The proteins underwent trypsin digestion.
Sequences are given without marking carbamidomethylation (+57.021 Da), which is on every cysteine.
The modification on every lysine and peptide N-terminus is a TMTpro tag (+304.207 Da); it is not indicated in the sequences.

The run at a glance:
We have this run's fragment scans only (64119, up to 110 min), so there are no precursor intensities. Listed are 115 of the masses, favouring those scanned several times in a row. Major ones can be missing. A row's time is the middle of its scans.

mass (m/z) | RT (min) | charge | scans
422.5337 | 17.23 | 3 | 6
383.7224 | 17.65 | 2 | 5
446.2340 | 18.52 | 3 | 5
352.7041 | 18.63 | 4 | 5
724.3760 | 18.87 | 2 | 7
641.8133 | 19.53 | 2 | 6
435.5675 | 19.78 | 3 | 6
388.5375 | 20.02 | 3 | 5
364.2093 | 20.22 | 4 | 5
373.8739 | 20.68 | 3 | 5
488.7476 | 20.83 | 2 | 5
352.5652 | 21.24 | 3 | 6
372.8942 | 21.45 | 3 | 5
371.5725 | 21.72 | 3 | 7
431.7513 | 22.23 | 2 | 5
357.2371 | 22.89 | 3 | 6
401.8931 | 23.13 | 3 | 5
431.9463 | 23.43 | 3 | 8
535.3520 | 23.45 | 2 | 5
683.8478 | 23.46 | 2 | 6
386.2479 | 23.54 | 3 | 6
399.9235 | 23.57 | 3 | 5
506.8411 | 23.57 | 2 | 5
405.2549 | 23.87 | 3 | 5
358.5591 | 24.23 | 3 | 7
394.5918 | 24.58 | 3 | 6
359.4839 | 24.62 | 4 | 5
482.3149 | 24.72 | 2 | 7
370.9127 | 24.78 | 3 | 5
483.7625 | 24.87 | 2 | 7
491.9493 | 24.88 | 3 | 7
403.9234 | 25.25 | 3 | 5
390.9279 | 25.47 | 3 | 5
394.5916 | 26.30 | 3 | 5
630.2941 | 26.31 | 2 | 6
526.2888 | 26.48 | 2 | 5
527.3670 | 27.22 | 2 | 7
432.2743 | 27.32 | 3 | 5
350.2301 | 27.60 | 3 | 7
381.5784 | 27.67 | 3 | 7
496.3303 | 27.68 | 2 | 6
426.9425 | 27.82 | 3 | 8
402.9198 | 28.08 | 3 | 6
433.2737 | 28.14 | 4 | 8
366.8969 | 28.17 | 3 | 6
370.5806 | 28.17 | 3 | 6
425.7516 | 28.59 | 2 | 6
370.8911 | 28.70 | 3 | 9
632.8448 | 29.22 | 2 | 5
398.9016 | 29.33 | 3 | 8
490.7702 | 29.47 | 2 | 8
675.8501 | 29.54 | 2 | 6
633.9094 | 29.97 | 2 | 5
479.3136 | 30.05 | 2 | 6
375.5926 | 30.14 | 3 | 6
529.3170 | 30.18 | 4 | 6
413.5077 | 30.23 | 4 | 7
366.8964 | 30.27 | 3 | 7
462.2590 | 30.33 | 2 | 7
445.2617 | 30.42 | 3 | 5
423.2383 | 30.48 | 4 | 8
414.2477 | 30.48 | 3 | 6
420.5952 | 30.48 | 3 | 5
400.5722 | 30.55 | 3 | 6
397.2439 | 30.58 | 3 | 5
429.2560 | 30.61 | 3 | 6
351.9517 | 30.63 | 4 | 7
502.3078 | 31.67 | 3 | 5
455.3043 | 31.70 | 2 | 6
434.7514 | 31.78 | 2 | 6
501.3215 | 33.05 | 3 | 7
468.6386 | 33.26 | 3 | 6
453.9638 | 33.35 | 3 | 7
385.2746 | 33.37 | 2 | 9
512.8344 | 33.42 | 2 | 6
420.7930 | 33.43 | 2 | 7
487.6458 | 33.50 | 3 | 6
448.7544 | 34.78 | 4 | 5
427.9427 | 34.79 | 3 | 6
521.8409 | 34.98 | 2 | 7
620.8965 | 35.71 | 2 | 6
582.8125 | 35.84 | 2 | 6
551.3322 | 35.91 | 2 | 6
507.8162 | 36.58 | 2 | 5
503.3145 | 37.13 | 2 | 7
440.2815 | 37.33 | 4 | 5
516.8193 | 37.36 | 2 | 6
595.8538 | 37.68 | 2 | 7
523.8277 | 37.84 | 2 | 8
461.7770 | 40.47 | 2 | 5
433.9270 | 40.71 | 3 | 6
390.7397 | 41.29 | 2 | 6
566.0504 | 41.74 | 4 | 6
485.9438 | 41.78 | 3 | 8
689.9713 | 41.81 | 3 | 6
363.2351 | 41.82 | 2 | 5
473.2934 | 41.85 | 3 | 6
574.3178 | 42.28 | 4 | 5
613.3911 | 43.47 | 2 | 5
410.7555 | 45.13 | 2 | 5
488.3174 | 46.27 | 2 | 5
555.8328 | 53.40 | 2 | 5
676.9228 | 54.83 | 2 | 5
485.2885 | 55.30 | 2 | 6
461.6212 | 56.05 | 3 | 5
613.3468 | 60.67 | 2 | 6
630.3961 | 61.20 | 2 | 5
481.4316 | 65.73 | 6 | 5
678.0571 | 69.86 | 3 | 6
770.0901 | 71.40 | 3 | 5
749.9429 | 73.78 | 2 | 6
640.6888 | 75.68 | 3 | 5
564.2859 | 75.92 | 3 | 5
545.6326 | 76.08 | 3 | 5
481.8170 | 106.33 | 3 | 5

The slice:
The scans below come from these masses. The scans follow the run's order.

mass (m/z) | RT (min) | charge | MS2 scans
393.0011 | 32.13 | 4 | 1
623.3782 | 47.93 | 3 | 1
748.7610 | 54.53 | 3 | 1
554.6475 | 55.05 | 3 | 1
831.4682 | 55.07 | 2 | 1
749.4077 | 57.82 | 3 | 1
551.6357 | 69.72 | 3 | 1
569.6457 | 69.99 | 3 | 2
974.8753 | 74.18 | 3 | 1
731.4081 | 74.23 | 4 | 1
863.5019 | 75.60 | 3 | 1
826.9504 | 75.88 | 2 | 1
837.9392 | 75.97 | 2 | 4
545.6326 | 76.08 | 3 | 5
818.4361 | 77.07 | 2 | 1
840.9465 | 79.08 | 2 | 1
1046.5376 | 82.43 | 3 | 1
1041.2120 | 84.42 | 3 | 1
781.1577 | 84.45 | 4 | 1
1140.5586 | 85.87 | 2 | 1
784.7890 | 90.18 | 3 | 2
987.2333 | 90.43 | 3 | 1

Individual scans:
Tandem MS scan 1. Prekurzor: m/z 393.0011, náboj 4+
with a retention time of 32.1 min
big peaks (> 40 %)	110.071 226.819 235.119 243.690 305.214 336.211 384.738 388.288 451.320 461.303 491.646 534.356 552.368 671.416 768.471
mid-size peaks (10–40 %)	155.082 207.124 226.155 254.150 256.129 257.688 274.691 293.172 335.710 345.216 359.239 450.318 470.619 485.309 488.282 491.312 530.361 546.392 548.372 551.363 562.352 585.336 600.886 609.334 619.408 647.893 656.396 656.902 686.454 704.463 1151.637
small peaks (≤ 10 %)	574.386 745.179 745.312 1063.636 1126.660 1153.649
Marked peaks: nothing assigned
Best candidate: unassigned

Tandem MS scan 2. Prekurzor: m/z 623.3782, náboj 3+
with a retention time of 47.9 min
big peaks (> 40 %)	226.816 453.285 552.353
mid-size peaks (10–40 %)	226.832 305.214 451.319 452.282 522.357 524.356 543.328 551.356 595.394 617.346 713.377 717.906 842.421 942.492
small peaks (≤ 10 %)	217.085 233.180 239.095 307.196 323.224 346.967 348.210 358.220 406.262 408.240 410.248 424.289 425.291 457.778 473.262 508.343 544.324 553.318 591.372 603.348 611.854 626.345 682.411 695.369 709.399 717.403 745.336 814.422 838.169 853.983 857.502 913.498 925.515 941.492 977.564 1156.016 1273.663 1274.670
Marked peaks:
305.21	whole tag
451.32	y1
522.36	y2
553.32	b8 2+
617.35	b9 2+
709.40	b11 2+
977.56	b7
Best candidate: RGGSTITQQLAK
Assignment confidence: 90%

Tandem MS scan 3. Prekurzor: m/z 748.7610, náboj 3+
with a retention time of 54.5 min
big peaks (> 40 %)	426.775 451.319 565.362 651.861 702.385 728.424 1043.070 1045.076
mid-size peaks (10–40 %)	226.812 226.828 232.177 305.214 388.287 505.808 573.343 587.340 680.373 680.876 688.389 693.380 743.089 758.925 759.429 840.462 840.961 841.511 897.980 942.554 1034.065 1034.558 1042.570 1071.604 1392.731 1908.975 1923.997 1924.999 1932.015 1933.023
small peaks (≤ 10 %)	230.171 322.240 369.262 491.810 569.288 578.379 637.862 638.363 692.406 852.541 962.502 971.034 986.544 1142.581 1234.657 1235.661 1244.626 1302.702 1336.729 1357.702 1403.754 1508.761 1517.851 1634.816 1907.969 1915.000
Marked peaks:
305.21	whole tag
369.26	b1 2+
426.78	b2 2+
451.32	y1
505.81	b4 2+
565.36	y2
587.34	b5 2+
651.86	b6 2+
693.38	b7-H2O 2+
702.39	b7 2+
728.42	y3
743.09	precursor-NH3 3+
758.93	b8 2+
759.43	b8 2+ 13C
840.46	b9 2+
840.96	b9 2+ 13C
841.51	y4
852.54	b2
942.55	y5
1071.60	y6
1234.66	y7
1235.66	y7 13C
1302.70	b6
1392.73	y9
1403.75	b7
Best candidate: KDGTYETIYNK
Assignment confidence: 99%

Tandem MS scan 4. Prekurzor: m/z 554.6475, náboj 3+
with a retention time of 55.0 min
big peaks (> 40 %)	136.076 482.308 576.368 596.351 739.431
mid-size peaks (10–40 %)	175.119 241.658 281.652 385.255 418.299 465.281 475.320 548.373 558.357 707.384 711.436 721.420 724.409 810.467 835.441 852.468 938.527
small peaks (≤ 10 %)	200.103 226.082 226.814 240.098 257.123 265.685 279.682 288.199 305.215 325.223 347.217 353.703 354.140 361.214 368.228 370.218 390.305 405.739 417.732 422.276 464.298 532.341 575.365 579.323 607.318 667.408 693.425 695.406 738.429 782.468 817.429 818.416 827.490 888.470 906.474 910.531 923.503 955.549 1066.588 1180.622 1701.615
Marked peaks:
136.08	immonium Y
175.12	y1
200.10	int AQ
241.66	y4 2+
257.12	int QQ
288.20	y2
305.22	whole tag
368.23	y3-NH3
385.26	y3
390.31	a1
418.30	b1
464.30	y4-H2O
465.28	y4-NH3
475.32	b2
482.31	y4
548.37	a3
558.36	b3-H2O
576.37	b3
579.32	y5-NH3
596.35	y5
707.38	y6-NH3
711.44	a4
721.42	b4-H2O
724.41	y6
739.43	b4
782.47	a5
810.47	b5
835.44	y7-NH3
852.47	y7
906.47	y8-NH3
910.53	a6
923.50	y8
938.53	b6
1066.59	b7
1180.62	b8
Best candidate: LGTYAQQNPPIR
Assignment confidence: 99%

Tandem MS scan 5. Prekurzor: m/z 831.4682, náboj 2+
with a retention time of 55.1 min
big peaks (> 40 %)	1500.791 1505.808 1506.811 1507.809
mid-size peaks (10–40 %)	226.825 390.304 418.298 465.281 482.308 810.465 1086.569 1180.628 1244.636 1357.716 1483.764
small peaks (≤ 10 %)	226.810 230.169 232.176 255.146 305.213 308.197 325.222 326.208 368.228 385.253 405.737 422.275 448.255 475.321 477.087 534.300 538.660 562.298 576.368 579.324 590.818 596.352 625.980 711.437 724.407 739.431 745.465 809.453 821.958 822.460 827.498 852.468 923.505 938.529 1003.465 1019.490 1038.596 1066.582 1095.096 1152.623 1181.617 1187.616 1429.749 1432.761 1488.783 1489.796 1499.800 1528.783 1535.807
Same neutral mass as scan 4, at another charge and at about the same time. Recurring here: that scan's b7, b8, y3, y4, y5, y6, y7 and y8.
Marked peaks:
305.21	whole tag
308.20	int PPI
368.23	y3-NH3
385.25	y3
390.30	a1
418.30	b1
465.28	y4-NH3
475.32	b2
482.31	y4
576.37	b3
579.32	y5-NH3
596.35	y5
711.44	a4
724.41	y6
739.43	b4
810.47	b5
822.46	precursor-H2O 2+
852.47	y7
923.51	y8
938.53	b6
1038.60	a7
1066.58	b7
1086.57	y9
1180.63	b8
1187.62	y10
1244.64	y11
1357.72	b10-NH3
Best candidate: LGTYAQQNPPIR
Assignment confidence: 99%

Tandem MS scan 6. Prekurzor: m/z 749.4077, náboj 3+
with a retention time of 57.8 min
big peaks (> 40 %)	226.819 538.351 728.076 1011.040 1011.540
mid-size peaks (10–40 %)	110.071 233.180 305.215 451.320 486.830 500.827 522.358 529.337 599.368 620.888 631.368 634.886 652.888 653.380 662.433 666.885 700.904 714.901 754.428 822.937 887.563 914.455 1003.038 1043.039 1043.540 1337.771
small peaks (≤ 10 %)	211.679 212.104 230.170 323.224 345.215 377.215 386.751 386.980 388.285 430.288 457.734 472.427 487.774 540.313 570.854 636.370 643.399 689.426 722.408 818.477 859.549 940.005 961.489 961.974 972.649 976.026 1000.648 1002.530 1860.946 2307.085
Marked peaks:
305.22	whole tag
345.22	b3 2+
451.32	y1
457.73	y5 2+
500.83	b6 2+
529.34	b7 2+
538.35	y2
631.37	b9 2+
653.38	y3
666.89	b10 2+
689.43	b3
728.08	precursor-CH4SO 3+
754.43	y4
887.56	b5
914.46	y5
972.65	a6
1000.65	b6
Best candidate: LRDVVIGM[Oxidation]GACTDSK
Assignment confidence: 99%

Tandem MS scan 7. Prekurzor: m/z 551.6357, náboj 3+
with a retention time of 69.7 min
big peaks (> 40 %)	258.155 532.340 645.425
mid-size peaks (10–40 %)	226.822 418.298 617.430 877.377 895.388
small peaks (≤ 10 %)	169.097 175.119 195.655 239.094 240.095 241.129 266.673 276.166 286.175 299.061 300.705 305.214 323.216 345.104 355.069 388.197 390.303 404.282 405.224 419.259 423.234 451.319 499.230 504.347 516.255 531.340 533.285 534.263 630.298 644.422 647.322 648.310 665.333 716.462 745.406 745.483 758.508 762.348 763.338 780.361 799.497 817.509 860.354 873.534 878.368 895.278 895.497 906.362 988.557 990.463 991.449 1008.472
Marked peaks:
175.12	y1
258.16	y2-H2O
276.17	y2
305.21	whole tag
345.10	int DDN
390.30	a1
405.22	y3-H2O
418.30	b1
423.23	y3
504.35	a2
532.34	b2
533.29	y4-H2O
534.26	y4-NH3
617.43	a3
645.43	b3
647.32	y5-H2O
648.31	y5-NH3
665.33	y5
758.51	b4
762.35	y6-H2O
763.34	y6-NH3
780.36	y6
873.53	b5
877.38	y7-H2O
878.37	y7-NH3
895.39	y7
988.56	b6
990.46	y8-H2O
991.45	y8-NH3
1008.47	y8
Best candidate: INLLDDNQFTR
Assignment confidence: 99%

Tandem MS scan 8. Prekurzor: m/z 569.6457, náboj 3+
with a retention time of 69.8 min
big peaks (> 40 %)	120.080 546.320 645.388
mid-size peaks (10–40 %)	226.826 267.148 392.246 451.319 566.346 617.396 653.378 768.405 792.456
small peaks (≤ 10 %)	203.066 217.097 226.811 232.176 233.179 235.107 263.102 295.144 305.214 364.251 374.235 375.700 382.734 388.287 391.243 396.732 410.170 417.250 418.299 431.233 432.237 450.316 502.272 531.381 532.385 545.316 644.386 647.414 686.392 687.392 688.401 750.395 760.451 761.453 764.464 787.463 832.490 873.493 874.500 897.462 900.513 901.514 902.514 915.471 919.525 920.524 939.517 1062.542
Marked peaks:
120.08	immonium F
203.07	int DS
235.11	int FD-CO
263.10	int FD
267.15	int FF-CO
295.14	int FF
305.21	whole tag
364.25	a1
375.70	y4-H2O 2+
392.25	b1
410.17	int FFD
451.32	y1
546.32	b3
566.35	y2
617.40	a4
645.39	b4
653.38	y3
750.40	y4-H2O
764.46	a5
768.41	y4
792.46	b5
897.46	y5-H2O
915.47	y5
939.52	b6
1062.54	y6
Best candidate: SPGVFFDSDK
Assignment confidence: 99%
Further peaks fit a co-eluting peptide: IIDNASVAIAAANR (3+), giving y4 431.23, y5 502.27, b2 531.38, y7 686.39, b4 760.45

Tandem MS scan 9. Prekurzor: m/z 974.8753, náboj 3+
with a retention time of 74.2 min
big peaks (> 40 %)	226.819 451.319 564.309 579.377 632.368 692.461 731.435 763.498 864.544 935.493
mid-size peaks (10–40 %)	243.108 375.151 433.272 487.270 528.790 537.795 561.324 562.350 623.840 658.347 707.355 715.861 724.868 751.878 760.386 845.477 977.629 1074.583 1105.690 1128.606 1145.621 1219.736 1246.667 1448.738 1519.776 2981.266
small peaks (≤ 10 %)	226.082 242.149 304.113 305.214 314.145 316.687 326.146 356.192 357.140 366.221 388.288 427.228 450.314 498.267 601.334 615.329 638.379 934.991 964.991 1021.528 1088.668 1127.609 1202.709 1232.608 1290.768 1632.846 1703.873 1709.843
Marked peaks:
242.15	int QL
243.11	int NQ
304.11	int TSD
305.21	whole tag
314.15	int ANQ
356.19	int NQL
375.15	int ATSD
427.23	int LANQ
433.27	b1
451.32	y1
561.32	b2
562.35	y2-NH3
579.38	y2
632.37	b3
692.46	y3
731.44	b4
763.50	y4
845.48	b5
864.54	y5
977.63	y6
1074.58	b7
1088.67	y7-NH3
1105.69	y7
1127.61	b8-H2O
1128.61	b8-H2O 13C
1145.62	b8
1202.71	y8-NH3
1219.74	y8
1246.67	b9
1290.77	y9
1448.74	b11
1519.78	b12
1632.85	b13
1703.87	b14
Best candidate: QQAVNQTATSDALANQLTALQK
Assignment confidence: 99%

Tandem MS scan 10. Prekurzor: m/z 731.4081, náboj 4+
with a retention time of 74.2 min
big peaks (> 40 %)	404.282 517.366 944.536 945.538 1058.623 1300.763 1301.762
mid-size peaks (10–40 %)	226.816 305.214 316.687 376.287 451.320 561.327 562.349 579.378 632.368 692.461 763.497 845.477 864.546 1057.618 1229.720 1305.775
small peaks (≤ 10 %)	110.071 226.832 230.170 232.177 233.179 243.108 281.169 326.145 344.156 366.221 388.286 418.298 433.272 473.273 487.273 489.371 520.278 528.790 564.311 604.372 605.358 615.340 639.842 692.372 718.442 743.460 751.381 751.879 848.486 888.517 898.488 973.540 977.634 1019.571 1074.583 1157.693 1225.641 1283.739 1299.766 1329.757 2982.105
Same neutral mass as scan 9, at another charge and at about the same time. Shared peaks include that scan's b5, b7, y1, y2, y3, y4, y5 and y6.
Marked peaks:
305.21	whole tag
326.15	int NQT-H2O
344.16	int NQT
433.27	b1
451.32	y1
561.33	b2
562.35	y2-NH3
579.38	y2
604.37	a3
615.34	b3-NH3
632.37	b3
692.46	y3
763.50	y4
845.48	b5
864.55	y5
945.54	a6
973.54	b6
977.63	y6
1074.58	b7
Best candidate: QQAVNQTATSDALANQLTALQK
Assignment confidence: 99%

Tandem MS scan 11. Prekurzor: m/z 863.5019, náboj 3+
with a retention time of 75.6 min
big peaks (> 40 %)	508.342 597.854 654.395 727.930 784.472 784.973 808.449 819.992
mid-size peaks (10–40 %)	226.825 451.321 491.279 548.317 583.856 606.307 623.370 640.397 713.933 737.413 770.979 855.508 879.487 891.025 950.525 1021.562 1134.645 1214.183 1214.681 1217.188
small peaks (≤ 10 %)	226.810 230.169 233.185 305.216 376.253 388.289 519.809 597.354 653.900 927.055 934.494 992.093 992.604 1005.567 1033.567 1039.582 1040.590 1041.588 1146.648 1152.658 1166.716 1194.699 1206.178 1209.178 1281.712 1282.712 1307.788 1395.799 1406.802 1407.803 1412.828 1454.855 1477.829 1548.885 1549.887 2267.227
Marked peaks:
305.22	whole tag
376.25	b1
451.32	y1
491.28	b2
508.34	y2
519.81	b4 2+
548.32	b5 2+
597.85	b6 2+
606.31	b3
623.37	y3
654.40	b7 2+
727.93	b8 2+
737.41	y4
784.47	b9 2+
784.97	b9 2+ 13C
808.45	y5
819.99	b10 2+
855.51	b11 2+
879.49	y6
891.03	b12 2+
950.53	y7
992.09	y14 2+
1021.56	y8
1134.65	y9
1194.70	b6
1281.71	y10
1282.71	y10 13C
1307.79	b7
1454.86	b8
Best candidate: ADDKGVIFIAAAANDGK
Assignment confidence: 99%

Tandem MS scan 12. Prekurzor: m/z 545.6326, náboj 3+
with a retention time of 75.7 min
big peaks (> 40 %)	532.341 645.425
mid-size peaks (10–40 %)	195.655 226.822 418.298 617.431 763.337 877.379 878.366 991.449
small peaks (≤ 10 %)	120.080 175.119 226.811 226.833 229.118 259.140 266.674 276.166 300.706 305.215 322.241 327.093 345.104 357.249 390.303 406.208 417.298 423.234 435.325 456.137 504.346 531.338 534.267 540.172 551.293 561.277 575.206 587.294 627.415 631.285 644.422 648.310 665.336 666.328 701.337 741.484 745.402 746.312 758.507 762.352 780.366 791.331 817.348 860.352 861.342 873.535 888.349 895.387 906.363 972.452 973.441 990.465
Compared with scan 7, this peptide measures about 18.01 Da lighter. Recurring here: scan 7's b2, b3, b4, y1, y2, y3, y5 and y6. Moved by the same mass: that scan's y7 to 877.38, y8 to 990.47.
Marked peaks:
120.08	immonium F
175.12	y1
259.14	y2-NH3
276.17	y2
305.22	whole tag
327.09	int D[Dehydrated]DN
390.30	a1
406.21	y3-NH3
418.30	b1
423.23	y3
504.35	a2
532.34	b2
534.27	y4-NH3
551.29	y4
617.43	a3
627.42	b3-H2O
645.43	b3
648.31	y5-NH3
665.34	y5
741.48	b4-NH3
758.51	b4
762.35	y6-H2O
763.34	y6-NH3
780.37	y6
860.35	y7-NH3
877.38	y7
972.45	y8-H2O
973.44	y8-NH3
990.47	y8
Best candidate: INLLD[Dehydrated]DNQFTR
Assignment confidence: 70%
Could also be: INLLDD[Dehydrated]NQFTR - 20%
Too few site-determining ions to place the modification firmly.

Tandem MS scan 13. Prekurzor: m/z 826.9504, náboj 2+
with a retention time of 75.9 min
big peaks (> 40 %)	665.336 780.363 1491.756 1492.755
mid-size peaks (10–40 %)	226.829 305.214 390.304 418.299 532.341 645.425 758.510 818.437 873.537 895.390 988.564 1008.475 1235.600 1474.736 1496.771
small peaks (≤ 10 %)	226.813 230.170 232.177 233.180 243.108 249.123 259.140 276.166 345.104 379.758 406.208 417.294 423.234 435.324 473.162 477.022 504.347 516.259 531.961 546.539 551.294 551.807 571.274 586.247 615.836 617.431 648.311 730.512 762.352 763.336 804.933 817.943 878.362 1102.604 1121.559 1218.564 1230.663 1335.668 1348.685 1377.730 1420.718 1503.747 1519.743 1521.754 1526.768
Same neutral mass as scan 7, at another charge, but 6 min later. The peaks in common include that scan's b5, b6, y2, y3, y5, y6, y7 and y8.
Marked peaks:
243.11	int NQ
249.12	int FT
259.14	y2-NH3
276.17	y2
305.21	whole tag
345.10	int DDN
390.30	a1
406.21	y3-NH3
418.30	b1
423.23	y3
473.16	int DDNQ
504.35	a2
532.34	b2
551.29	y4
617.43	a3
645.43	b3
648.31	y5-NH3
665.34	y5
730.51	a4
758.51	b4
762.35	y6-H2O
763.34	y6-NH3
780.36	y6
817.94	precursor-H2O 2+
818.44	precursor-NH3 2+
873.54	b5
878.36	y7-NH3
895.39	y7
988.56	b6
1008.48	y8
1102.60	b7
1121.56	y9
1218.56	y10-NH3
1230.66	b8
1235.60	y10
1377.73	b9
Best candidate: INLLDDNQFTR
Assignment confidence: 99%

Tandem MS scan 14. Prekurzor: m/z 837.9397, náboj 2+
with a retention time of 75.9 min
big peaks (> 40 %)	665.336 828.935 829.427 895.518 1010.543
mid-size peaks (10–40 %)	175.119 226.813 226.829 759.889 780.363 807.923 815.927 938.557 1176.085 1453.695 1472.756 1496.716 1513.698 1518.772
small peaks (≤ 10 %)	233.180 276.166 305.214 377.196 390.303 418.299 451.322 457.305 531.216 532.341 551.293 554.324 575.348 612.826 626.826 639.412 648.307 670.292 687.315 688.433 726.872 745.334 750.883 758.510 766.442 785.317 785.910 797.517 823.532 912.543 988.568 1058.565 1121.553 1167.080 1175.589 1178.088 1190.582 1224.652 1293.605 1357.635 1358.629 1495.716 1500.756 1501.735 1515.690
Compared with scan 13, this peptide measures about 21.98 Da heavier. Shared peaks include scan 13's b1, b2, b4, y2, y4, y5 and y6. Shifted by that mass: that scan's b5 to 895.52, b6 to 1010.54.
Marked peaks:
175.12	y1
276.17	y2
305.21	whole tag
390.30	a1
418.30	b1
532.34	b2
551.29	y4
648.31	y5-NH3
665.34	y5
758.51	b4
780.36	y6
828.94	precursor-H2O 2+
829.43	precursor-NH3 2+
895.52	b5
1010.54	b6
1500.76	b10
Best candidate: INLLDDNQFTR + a sodium ion in place of a proton (+21.982 Da) (site open)
Assignment confidence: 90%

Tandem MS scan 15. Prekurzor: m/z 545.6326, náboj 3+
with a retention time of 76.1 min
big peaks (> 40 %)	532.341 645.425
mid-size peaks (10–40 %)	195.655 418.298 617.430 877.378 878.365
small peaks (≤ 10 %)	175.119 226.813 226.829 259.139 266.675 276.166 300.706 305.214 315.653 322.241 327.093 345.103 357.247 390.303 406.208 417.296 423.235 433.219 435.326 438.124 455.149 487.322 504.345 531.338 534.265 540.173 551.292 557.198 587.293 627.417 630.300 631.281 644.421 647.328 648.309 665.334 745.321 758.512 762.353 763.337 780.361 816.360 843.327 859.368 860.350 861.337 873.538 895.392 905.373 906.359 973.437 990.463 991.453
Against scan 7, this peptide measures about 18.01 Da lighter. Shared peaks include scan 7's b2, b3, b4, b5, y1, y2, y3 and y5. Moved by the same mass: scan 7's y6 to 762.35, y7 to 877.38, y8 to 990.46.
Marked peaks:
175.12	y1
259.14	y2-NH3
276.17	y2
305.21	whole tag
327.09	int DD[Dehydrated]N
390.30	a1
406.21	y3-NH3
418.30	b1
423.24	y3
455.15	int DD[Dehydrated]NQ
504.35	a2
532.34	b2
534.27	y4-NH3
551.29	y4
617.43	a3
627.42	b3-H2O
645.43	b3
647.33	y5-H2O
648.31	y5-NH3
665.33	y5
745.32	y6-NH3
758.51	b4
762.35	y6
859.37	y7-H2O
860.35	y7-NH3
873.54	b5
877.38	y7
973.44	y8-NH3
990.46	y8
Best candidate: INLLDD[Dehydrated]NQFTR
Assignment confidence: 65%
Could also be: INLLD[Dehydrated]DNQFTR - 25%
Too few site-determining ions to place the modification firmly.

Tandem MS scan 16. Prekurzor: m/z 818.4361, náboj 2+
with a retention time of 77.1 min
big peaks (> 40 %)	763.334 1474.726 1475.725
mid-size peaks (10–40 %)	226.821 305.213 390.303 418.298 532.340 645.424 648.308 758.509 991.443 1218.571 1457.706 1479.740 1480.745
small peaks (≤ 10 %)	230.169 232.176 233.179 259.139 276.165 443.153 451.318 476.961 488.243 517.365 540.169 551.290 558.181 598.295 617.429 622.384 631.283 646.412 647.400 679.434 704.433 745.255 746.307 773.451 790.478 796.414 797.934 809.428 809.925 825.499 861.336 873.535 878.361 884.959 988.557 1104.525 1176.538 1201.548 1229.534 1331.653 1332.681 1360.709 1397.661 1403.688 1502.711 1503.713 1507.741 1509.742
Compared with scan 7, this peptide measures about 17.03 Da lighter. Shared peaks include that scan's b1, b2, b3, b4, b5, b6 and y2. Shifted by that mass: that scan's y5 to 648.31, y6 to 763.33, y7 to 878.36, y8 to 991.44.
Marked peaks:
259.14	y2-NH3
276.17	y2
305.21	whole tag
390.30	a1
418.30	b1
532.34	b2
551.29	y4
617.43	a3
631.28	y5-NH3
645.42	b3
648.31	y5
746.31	y6-NH3
758.51	b4
763.33	y6
809.43	precursor-H2O 2+
809.93	precursor-NH3 2+
861.34	y7-NH3
873.54	b5
878.36	y7
988.56	b6
991.44	y8
1104.53	y9
1201.55	y10-NH3
1218.57	y10
1360.71	b9
Best candidate: INLLDDN[Ammonia-loss]QFTR
Assignment confidence: 70%
Could also be: something unlisted - 30%

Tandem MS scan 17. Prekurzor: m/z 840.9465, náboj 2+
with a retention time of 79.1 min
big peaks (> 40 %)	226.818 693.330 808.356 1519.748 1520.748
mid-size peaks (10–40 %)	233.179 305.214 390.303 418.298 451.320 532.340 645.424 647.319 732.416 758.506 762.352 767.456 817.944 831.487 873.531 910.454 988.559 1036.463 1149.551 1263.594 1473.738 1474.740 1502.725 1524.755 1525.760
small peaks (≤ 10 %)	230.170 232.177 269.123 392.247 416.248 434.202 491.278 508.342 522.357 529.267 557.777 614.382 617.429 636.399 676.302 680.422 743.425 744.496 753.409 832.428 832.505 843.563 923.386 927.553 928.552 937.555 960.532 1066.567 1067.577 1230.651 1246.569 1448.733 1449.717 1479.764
Compared with scan 13, the neutral mass is about 27.99 Da heavier. The peaks in common include that scan's b1, b2, b3, b4, b5, b6 and b8. Shifted by that mass: that scan's y5 to 693.33, y6 to 808.36, y7 to 923.39, y8 to 1036.46, y9 to 1149.55.
Marked peaks:
305.21	whole tag
390.30	a1
418.30	b1
434.20	y3-NH3
532.34	b2
617.43	a3
645.42	b3
676.30	y5-NH3
693.33	y5
758.51	b4
808.36	y6
832.43	precursor-NH3 2+
873.53	b5
923.39	y7
988.56	b6
1036.46	y8
1149.55	y9
1230.65	b8
1246.57	y10-NH3
1263.59	y10
Best candidate: INLLDDNQFT[Formyl]R
Assignment confidence: 85%
Could also be: something unlisted - 15%

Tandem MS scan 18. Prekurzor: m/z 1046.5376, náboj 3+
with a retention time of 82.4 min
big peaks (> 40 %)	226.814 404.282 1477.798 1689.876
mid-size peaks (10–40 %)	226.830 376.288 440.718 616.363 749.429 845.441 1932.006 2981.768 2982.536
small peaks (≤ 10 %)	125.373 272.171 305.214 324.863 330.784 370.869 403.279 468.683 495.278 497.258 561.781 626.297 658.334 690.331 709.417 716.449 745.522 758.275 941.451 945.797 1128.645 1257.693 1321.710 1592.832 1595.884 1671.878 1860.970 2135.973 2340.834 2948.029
Marked peaks:
272.17	y2
305.21	whole tag
440.72	b4 2+
497.26	b5 2+
561.78	b6 2+
626.30	b7 2+
690.33	b8 2+
716.45	y6
1128.65	y10
1257.69	y11
1595.88	y14
Best candidate: YHQM[Oxidation]LEEQYPLQENGQILLAFPR
Assignment confidence: 90%

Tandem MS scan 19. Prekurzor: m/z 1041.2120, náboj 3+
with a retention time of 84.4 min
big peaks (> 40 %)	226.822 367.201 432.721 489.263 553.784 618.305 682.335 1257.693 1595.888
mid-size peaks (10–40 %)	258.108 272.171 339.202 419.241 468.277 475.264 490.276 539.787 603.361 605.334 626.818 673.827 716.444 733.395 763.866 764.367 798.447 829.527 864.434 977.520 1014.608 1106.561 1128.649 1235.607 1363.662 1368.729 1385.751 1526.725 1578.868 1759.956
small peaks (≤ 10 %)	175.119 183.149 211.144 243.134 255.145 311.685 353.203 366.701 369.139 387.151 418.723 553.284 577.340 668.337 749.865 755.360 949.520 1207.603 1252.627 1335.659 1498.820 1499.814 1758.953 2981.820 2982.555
Against scan 18, the neutral mass is about 15.98 Da lighter. The peaks in common include scan 18's y2, y6, y10, y11 and y14. Shifted by that mass, divided by the ion's charge: scan 18's b4 2+ to 432.72, b5 2+ to 489.26, b6 2+ to 553.78, b7 2+ to 618.31, b8 2+ to 682.34.
Marked peaks:
175.12	y1
183.15	int PL-CO
211.14	int PL
243.13	int LE
255.15	y2-NH3
258.11	int EQ
272.17	y2
339.20	int PLQ
367.20	b3 2+
369.14	int EEQ-H2O
387.15	int EEQ
419.24	y3
432.72	b4 2+
468.28	b1
489.26	b5 2+
490.28	y4
553.78	b6 2+
577.34	a2
603.36	y5
605.33	b2
618.31	b7 2+
673.83	b8-NH3 2+
682.34	b8 2+
716.44	y6
733.40	b3
755.36	b9-NH3 2+
763.87	b9 2+
764.37	b9 2+ 13C
798.45	y14 2+
829.53	y7
864.43	b4
949.52	a5
977.52	b5
1014.61	y9
1106.56	b6
1128.65	y10
1207.60	a7
1235.61	b7
1257.69	y11
1335.66	a8
1363.66	b8
1368.73	y12-NH3
1385.75	y12
1526.73	b9
1578.87	y14-NH3
1595.89	y14
1758.95	y15
1759.96	y15 13C
Best candidate: YHQMLEEQYPLQENGQILLAFPR
Assignment confidence: 99%

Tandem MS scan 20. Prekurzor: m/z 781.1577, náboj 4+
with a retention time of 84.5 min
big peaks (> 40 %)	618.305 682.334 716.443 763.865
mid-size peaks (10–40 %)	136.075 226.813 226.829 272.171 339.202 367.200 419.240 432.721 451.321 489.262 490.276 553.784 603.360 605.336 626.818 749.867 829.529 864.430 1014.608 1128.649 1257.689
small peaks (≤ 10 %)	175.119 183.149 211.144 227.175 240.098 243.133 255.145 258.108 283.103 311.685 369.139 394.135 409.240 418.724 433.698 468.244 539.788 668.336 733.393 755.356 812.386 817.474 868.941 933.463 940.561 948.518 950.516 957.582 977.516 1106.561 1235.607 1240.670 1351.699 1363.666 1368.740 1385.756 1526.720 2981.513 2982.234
Same neutral mass as scan 19, at another charge and at about the same time. Recurring here: scan 19's y4, y5, y6, y7, y9, y10, y11 and y12.
Marked peaks:
136.08	immonium Y
175.12	y1
183.15	int PL-CO
211.14	int PL
227.18	int IL
240.10	int EQ-H2O
243.13	int LE
255.15	y2-NH3
258.11	int EQ
272.17	y2
339.20	int PLQ
367.20	b3 2+
419.24	y3
432.72	b4 2+
468.24	int PLQE
489.26	b5 2+
490.28	y4
553.78	b6 2+
603.36	y5
605.34	b2
618.31	b7 2+
682.33	b8 2+
716.44	y6
733.39	b3
755.36	b9-NH3 2+
763.87	b9 2+
812.39	b10 2+
829.53	y7
864.43	b4
868.94	b11 2+
940.56	y8-NH3
957.58	y8
977.52	b5
1014.61	y9
1106.56	b6
1128.65	y10
1235.61	b7
1240.67	y11-NH3
1257.69	y11
1363.67	b8
1385.76	y12
1526.72	b9
Best candidate: YHQMLEEQYPLQENGQILLAFPR
Assignment confidence: 99%

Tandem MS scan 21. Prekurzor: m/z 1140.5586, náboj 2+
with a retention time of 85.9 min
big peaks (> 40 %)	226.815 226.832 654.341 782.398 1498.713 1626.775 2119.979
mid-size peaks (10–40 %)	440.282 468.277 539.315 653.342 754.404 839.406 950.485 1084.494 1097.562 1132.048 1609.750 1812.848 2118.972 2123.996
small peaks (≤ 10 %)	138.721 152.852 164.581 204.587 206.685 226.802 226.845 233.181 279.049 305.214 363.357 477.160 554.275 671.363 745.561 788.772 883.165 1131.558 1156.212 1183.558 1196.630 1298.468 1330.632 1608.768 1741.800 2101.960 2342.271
Marked peaks:
305.21	whole tag
440.28	a1
468.28	b1
539.32	b2
554.28	y4
653.34	y5
654.34	b3
754.40	a4
782.40	b4
839.41	y7
950.49	b6
1084.49	y9
1097.56	b7
1131.56	precursor-H2O 2+
1132.05	precursor-NH3 2+
1183.56	y10
1196.63	b8
1330.63	y11
1608.77	y14-H2O
1609.75	b12-H2O
1626.78	y14
1741.80	y15
1812.85	y16
Best candidate: YADQPAFVNMGEVMTFR
Assignment confidence: 98%

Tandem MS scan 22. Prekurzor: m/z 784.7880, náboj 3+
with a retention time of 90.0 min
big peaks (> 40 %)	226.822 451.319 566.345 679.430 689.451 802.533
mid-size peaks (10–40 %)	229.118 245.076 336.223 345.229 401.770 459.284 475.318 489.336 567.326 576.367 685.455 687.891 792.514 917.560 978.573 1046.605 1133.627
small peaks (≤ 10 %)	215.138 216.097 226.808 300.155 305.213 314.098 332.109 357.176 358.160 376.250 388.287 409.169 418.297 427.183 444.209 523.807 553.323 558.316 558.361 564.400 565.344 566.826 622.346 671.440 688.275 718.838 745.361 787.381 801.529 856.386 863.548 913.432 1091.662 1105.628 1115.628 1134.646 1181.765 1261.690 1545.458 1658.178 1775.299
Marked peaks:
215.14	int TL
216.10	int SQ
229.12	int LD
245.08	int DE
300.16	int LDA
305.21	whole tag
314.10	int DES-H2O
332.11	int DES
357.18	int QLD
358.16	int LDE
376.25	b1
444.21	int SQLD
451.32	y1
475.32	b2
558.36	b3-H2O
566.35	y2
576.37	b3
671.44	b4-H2O
679.43	y3
689.45	b4
792.51	y4
802.53	b5
863.55	y5
917.56	b6
978.57	y6
1046.61	b7
1091.66	y7
1115.63	b8-H2O
1133.63	b8
1261.69	b9
Best candidate: AVTLLDESQLDALLDK
Assignment confidence: 99%

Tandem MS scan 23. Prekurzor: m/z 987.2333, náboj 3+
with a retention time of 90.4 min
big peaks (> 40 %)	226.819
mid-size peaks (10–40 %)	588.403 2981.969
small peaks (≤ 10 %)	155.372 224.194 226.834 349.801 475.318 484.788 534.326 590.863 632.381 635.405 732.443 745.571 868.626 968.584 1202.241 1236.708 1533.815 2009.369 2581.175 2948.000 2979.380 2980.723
Marked peaks:
475.32	b2
588.40	b3
635.41	y3
968.58	b7
Best candidate: VALPPDAVLTVTLSDASLADAPSK
Assignment confidence: 60%
Could also be: something unlisted - 40%

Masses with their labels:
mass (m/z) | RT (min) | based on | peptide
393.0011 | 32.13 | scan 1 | not assigned
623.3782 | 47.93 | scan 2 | RGGSTITQQLAK
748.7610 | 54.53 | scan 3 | KDGTYETIYNK
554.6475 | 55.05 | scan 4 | LGTYAQQNPPIR
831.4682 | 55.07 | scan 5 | LGTYAQQNPPIR
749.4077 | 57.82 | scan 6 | LRDVVIGM[Oxidation]GACTDSK
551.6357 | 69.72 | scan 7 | INLLDDNQFTR
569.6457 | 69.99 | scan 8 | SPGVFFDSDK
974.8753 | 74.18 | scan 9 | QQAVNQTATSDALANQLTALQK
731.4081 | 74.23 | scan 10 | QQAVNQTATSDALANQLTALQK
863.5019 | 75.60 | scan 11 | ADDKGVIFIAAAANDGK
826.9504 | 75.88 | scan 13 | INLLDDNQFTR
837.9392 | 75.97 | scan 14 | INLLDDNQFTR with a sodium ion in place of a proton (+21.982 Da) (unlocalised)
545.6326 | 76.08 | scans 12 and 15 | INLLD[Dehydrated]DNQFTR (site uncertain)
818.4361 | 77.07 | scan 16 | INLLDDN[Ammonia-loss]QFTR (uncertain)
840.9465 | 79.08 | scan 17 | INLLDDNQFT[Formyl]R
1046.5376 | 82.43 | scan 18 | YHQM[Oxidation]LEEQYPLQENGQILLAFPR
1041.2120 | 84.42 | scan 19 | YHQMLEEQYPLQENGQILLAFPR
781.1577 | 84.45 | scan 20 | YHQMLEEQYPLQENGQILLAFPR
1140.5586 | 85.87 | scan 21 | YADQPAFVNMGEVMTFR
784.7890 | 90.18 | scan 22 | AVTLLDESQLDALLDK
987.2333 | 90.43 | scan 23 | VALPPDAVLTVTLSDASLADAPSK (uncertain)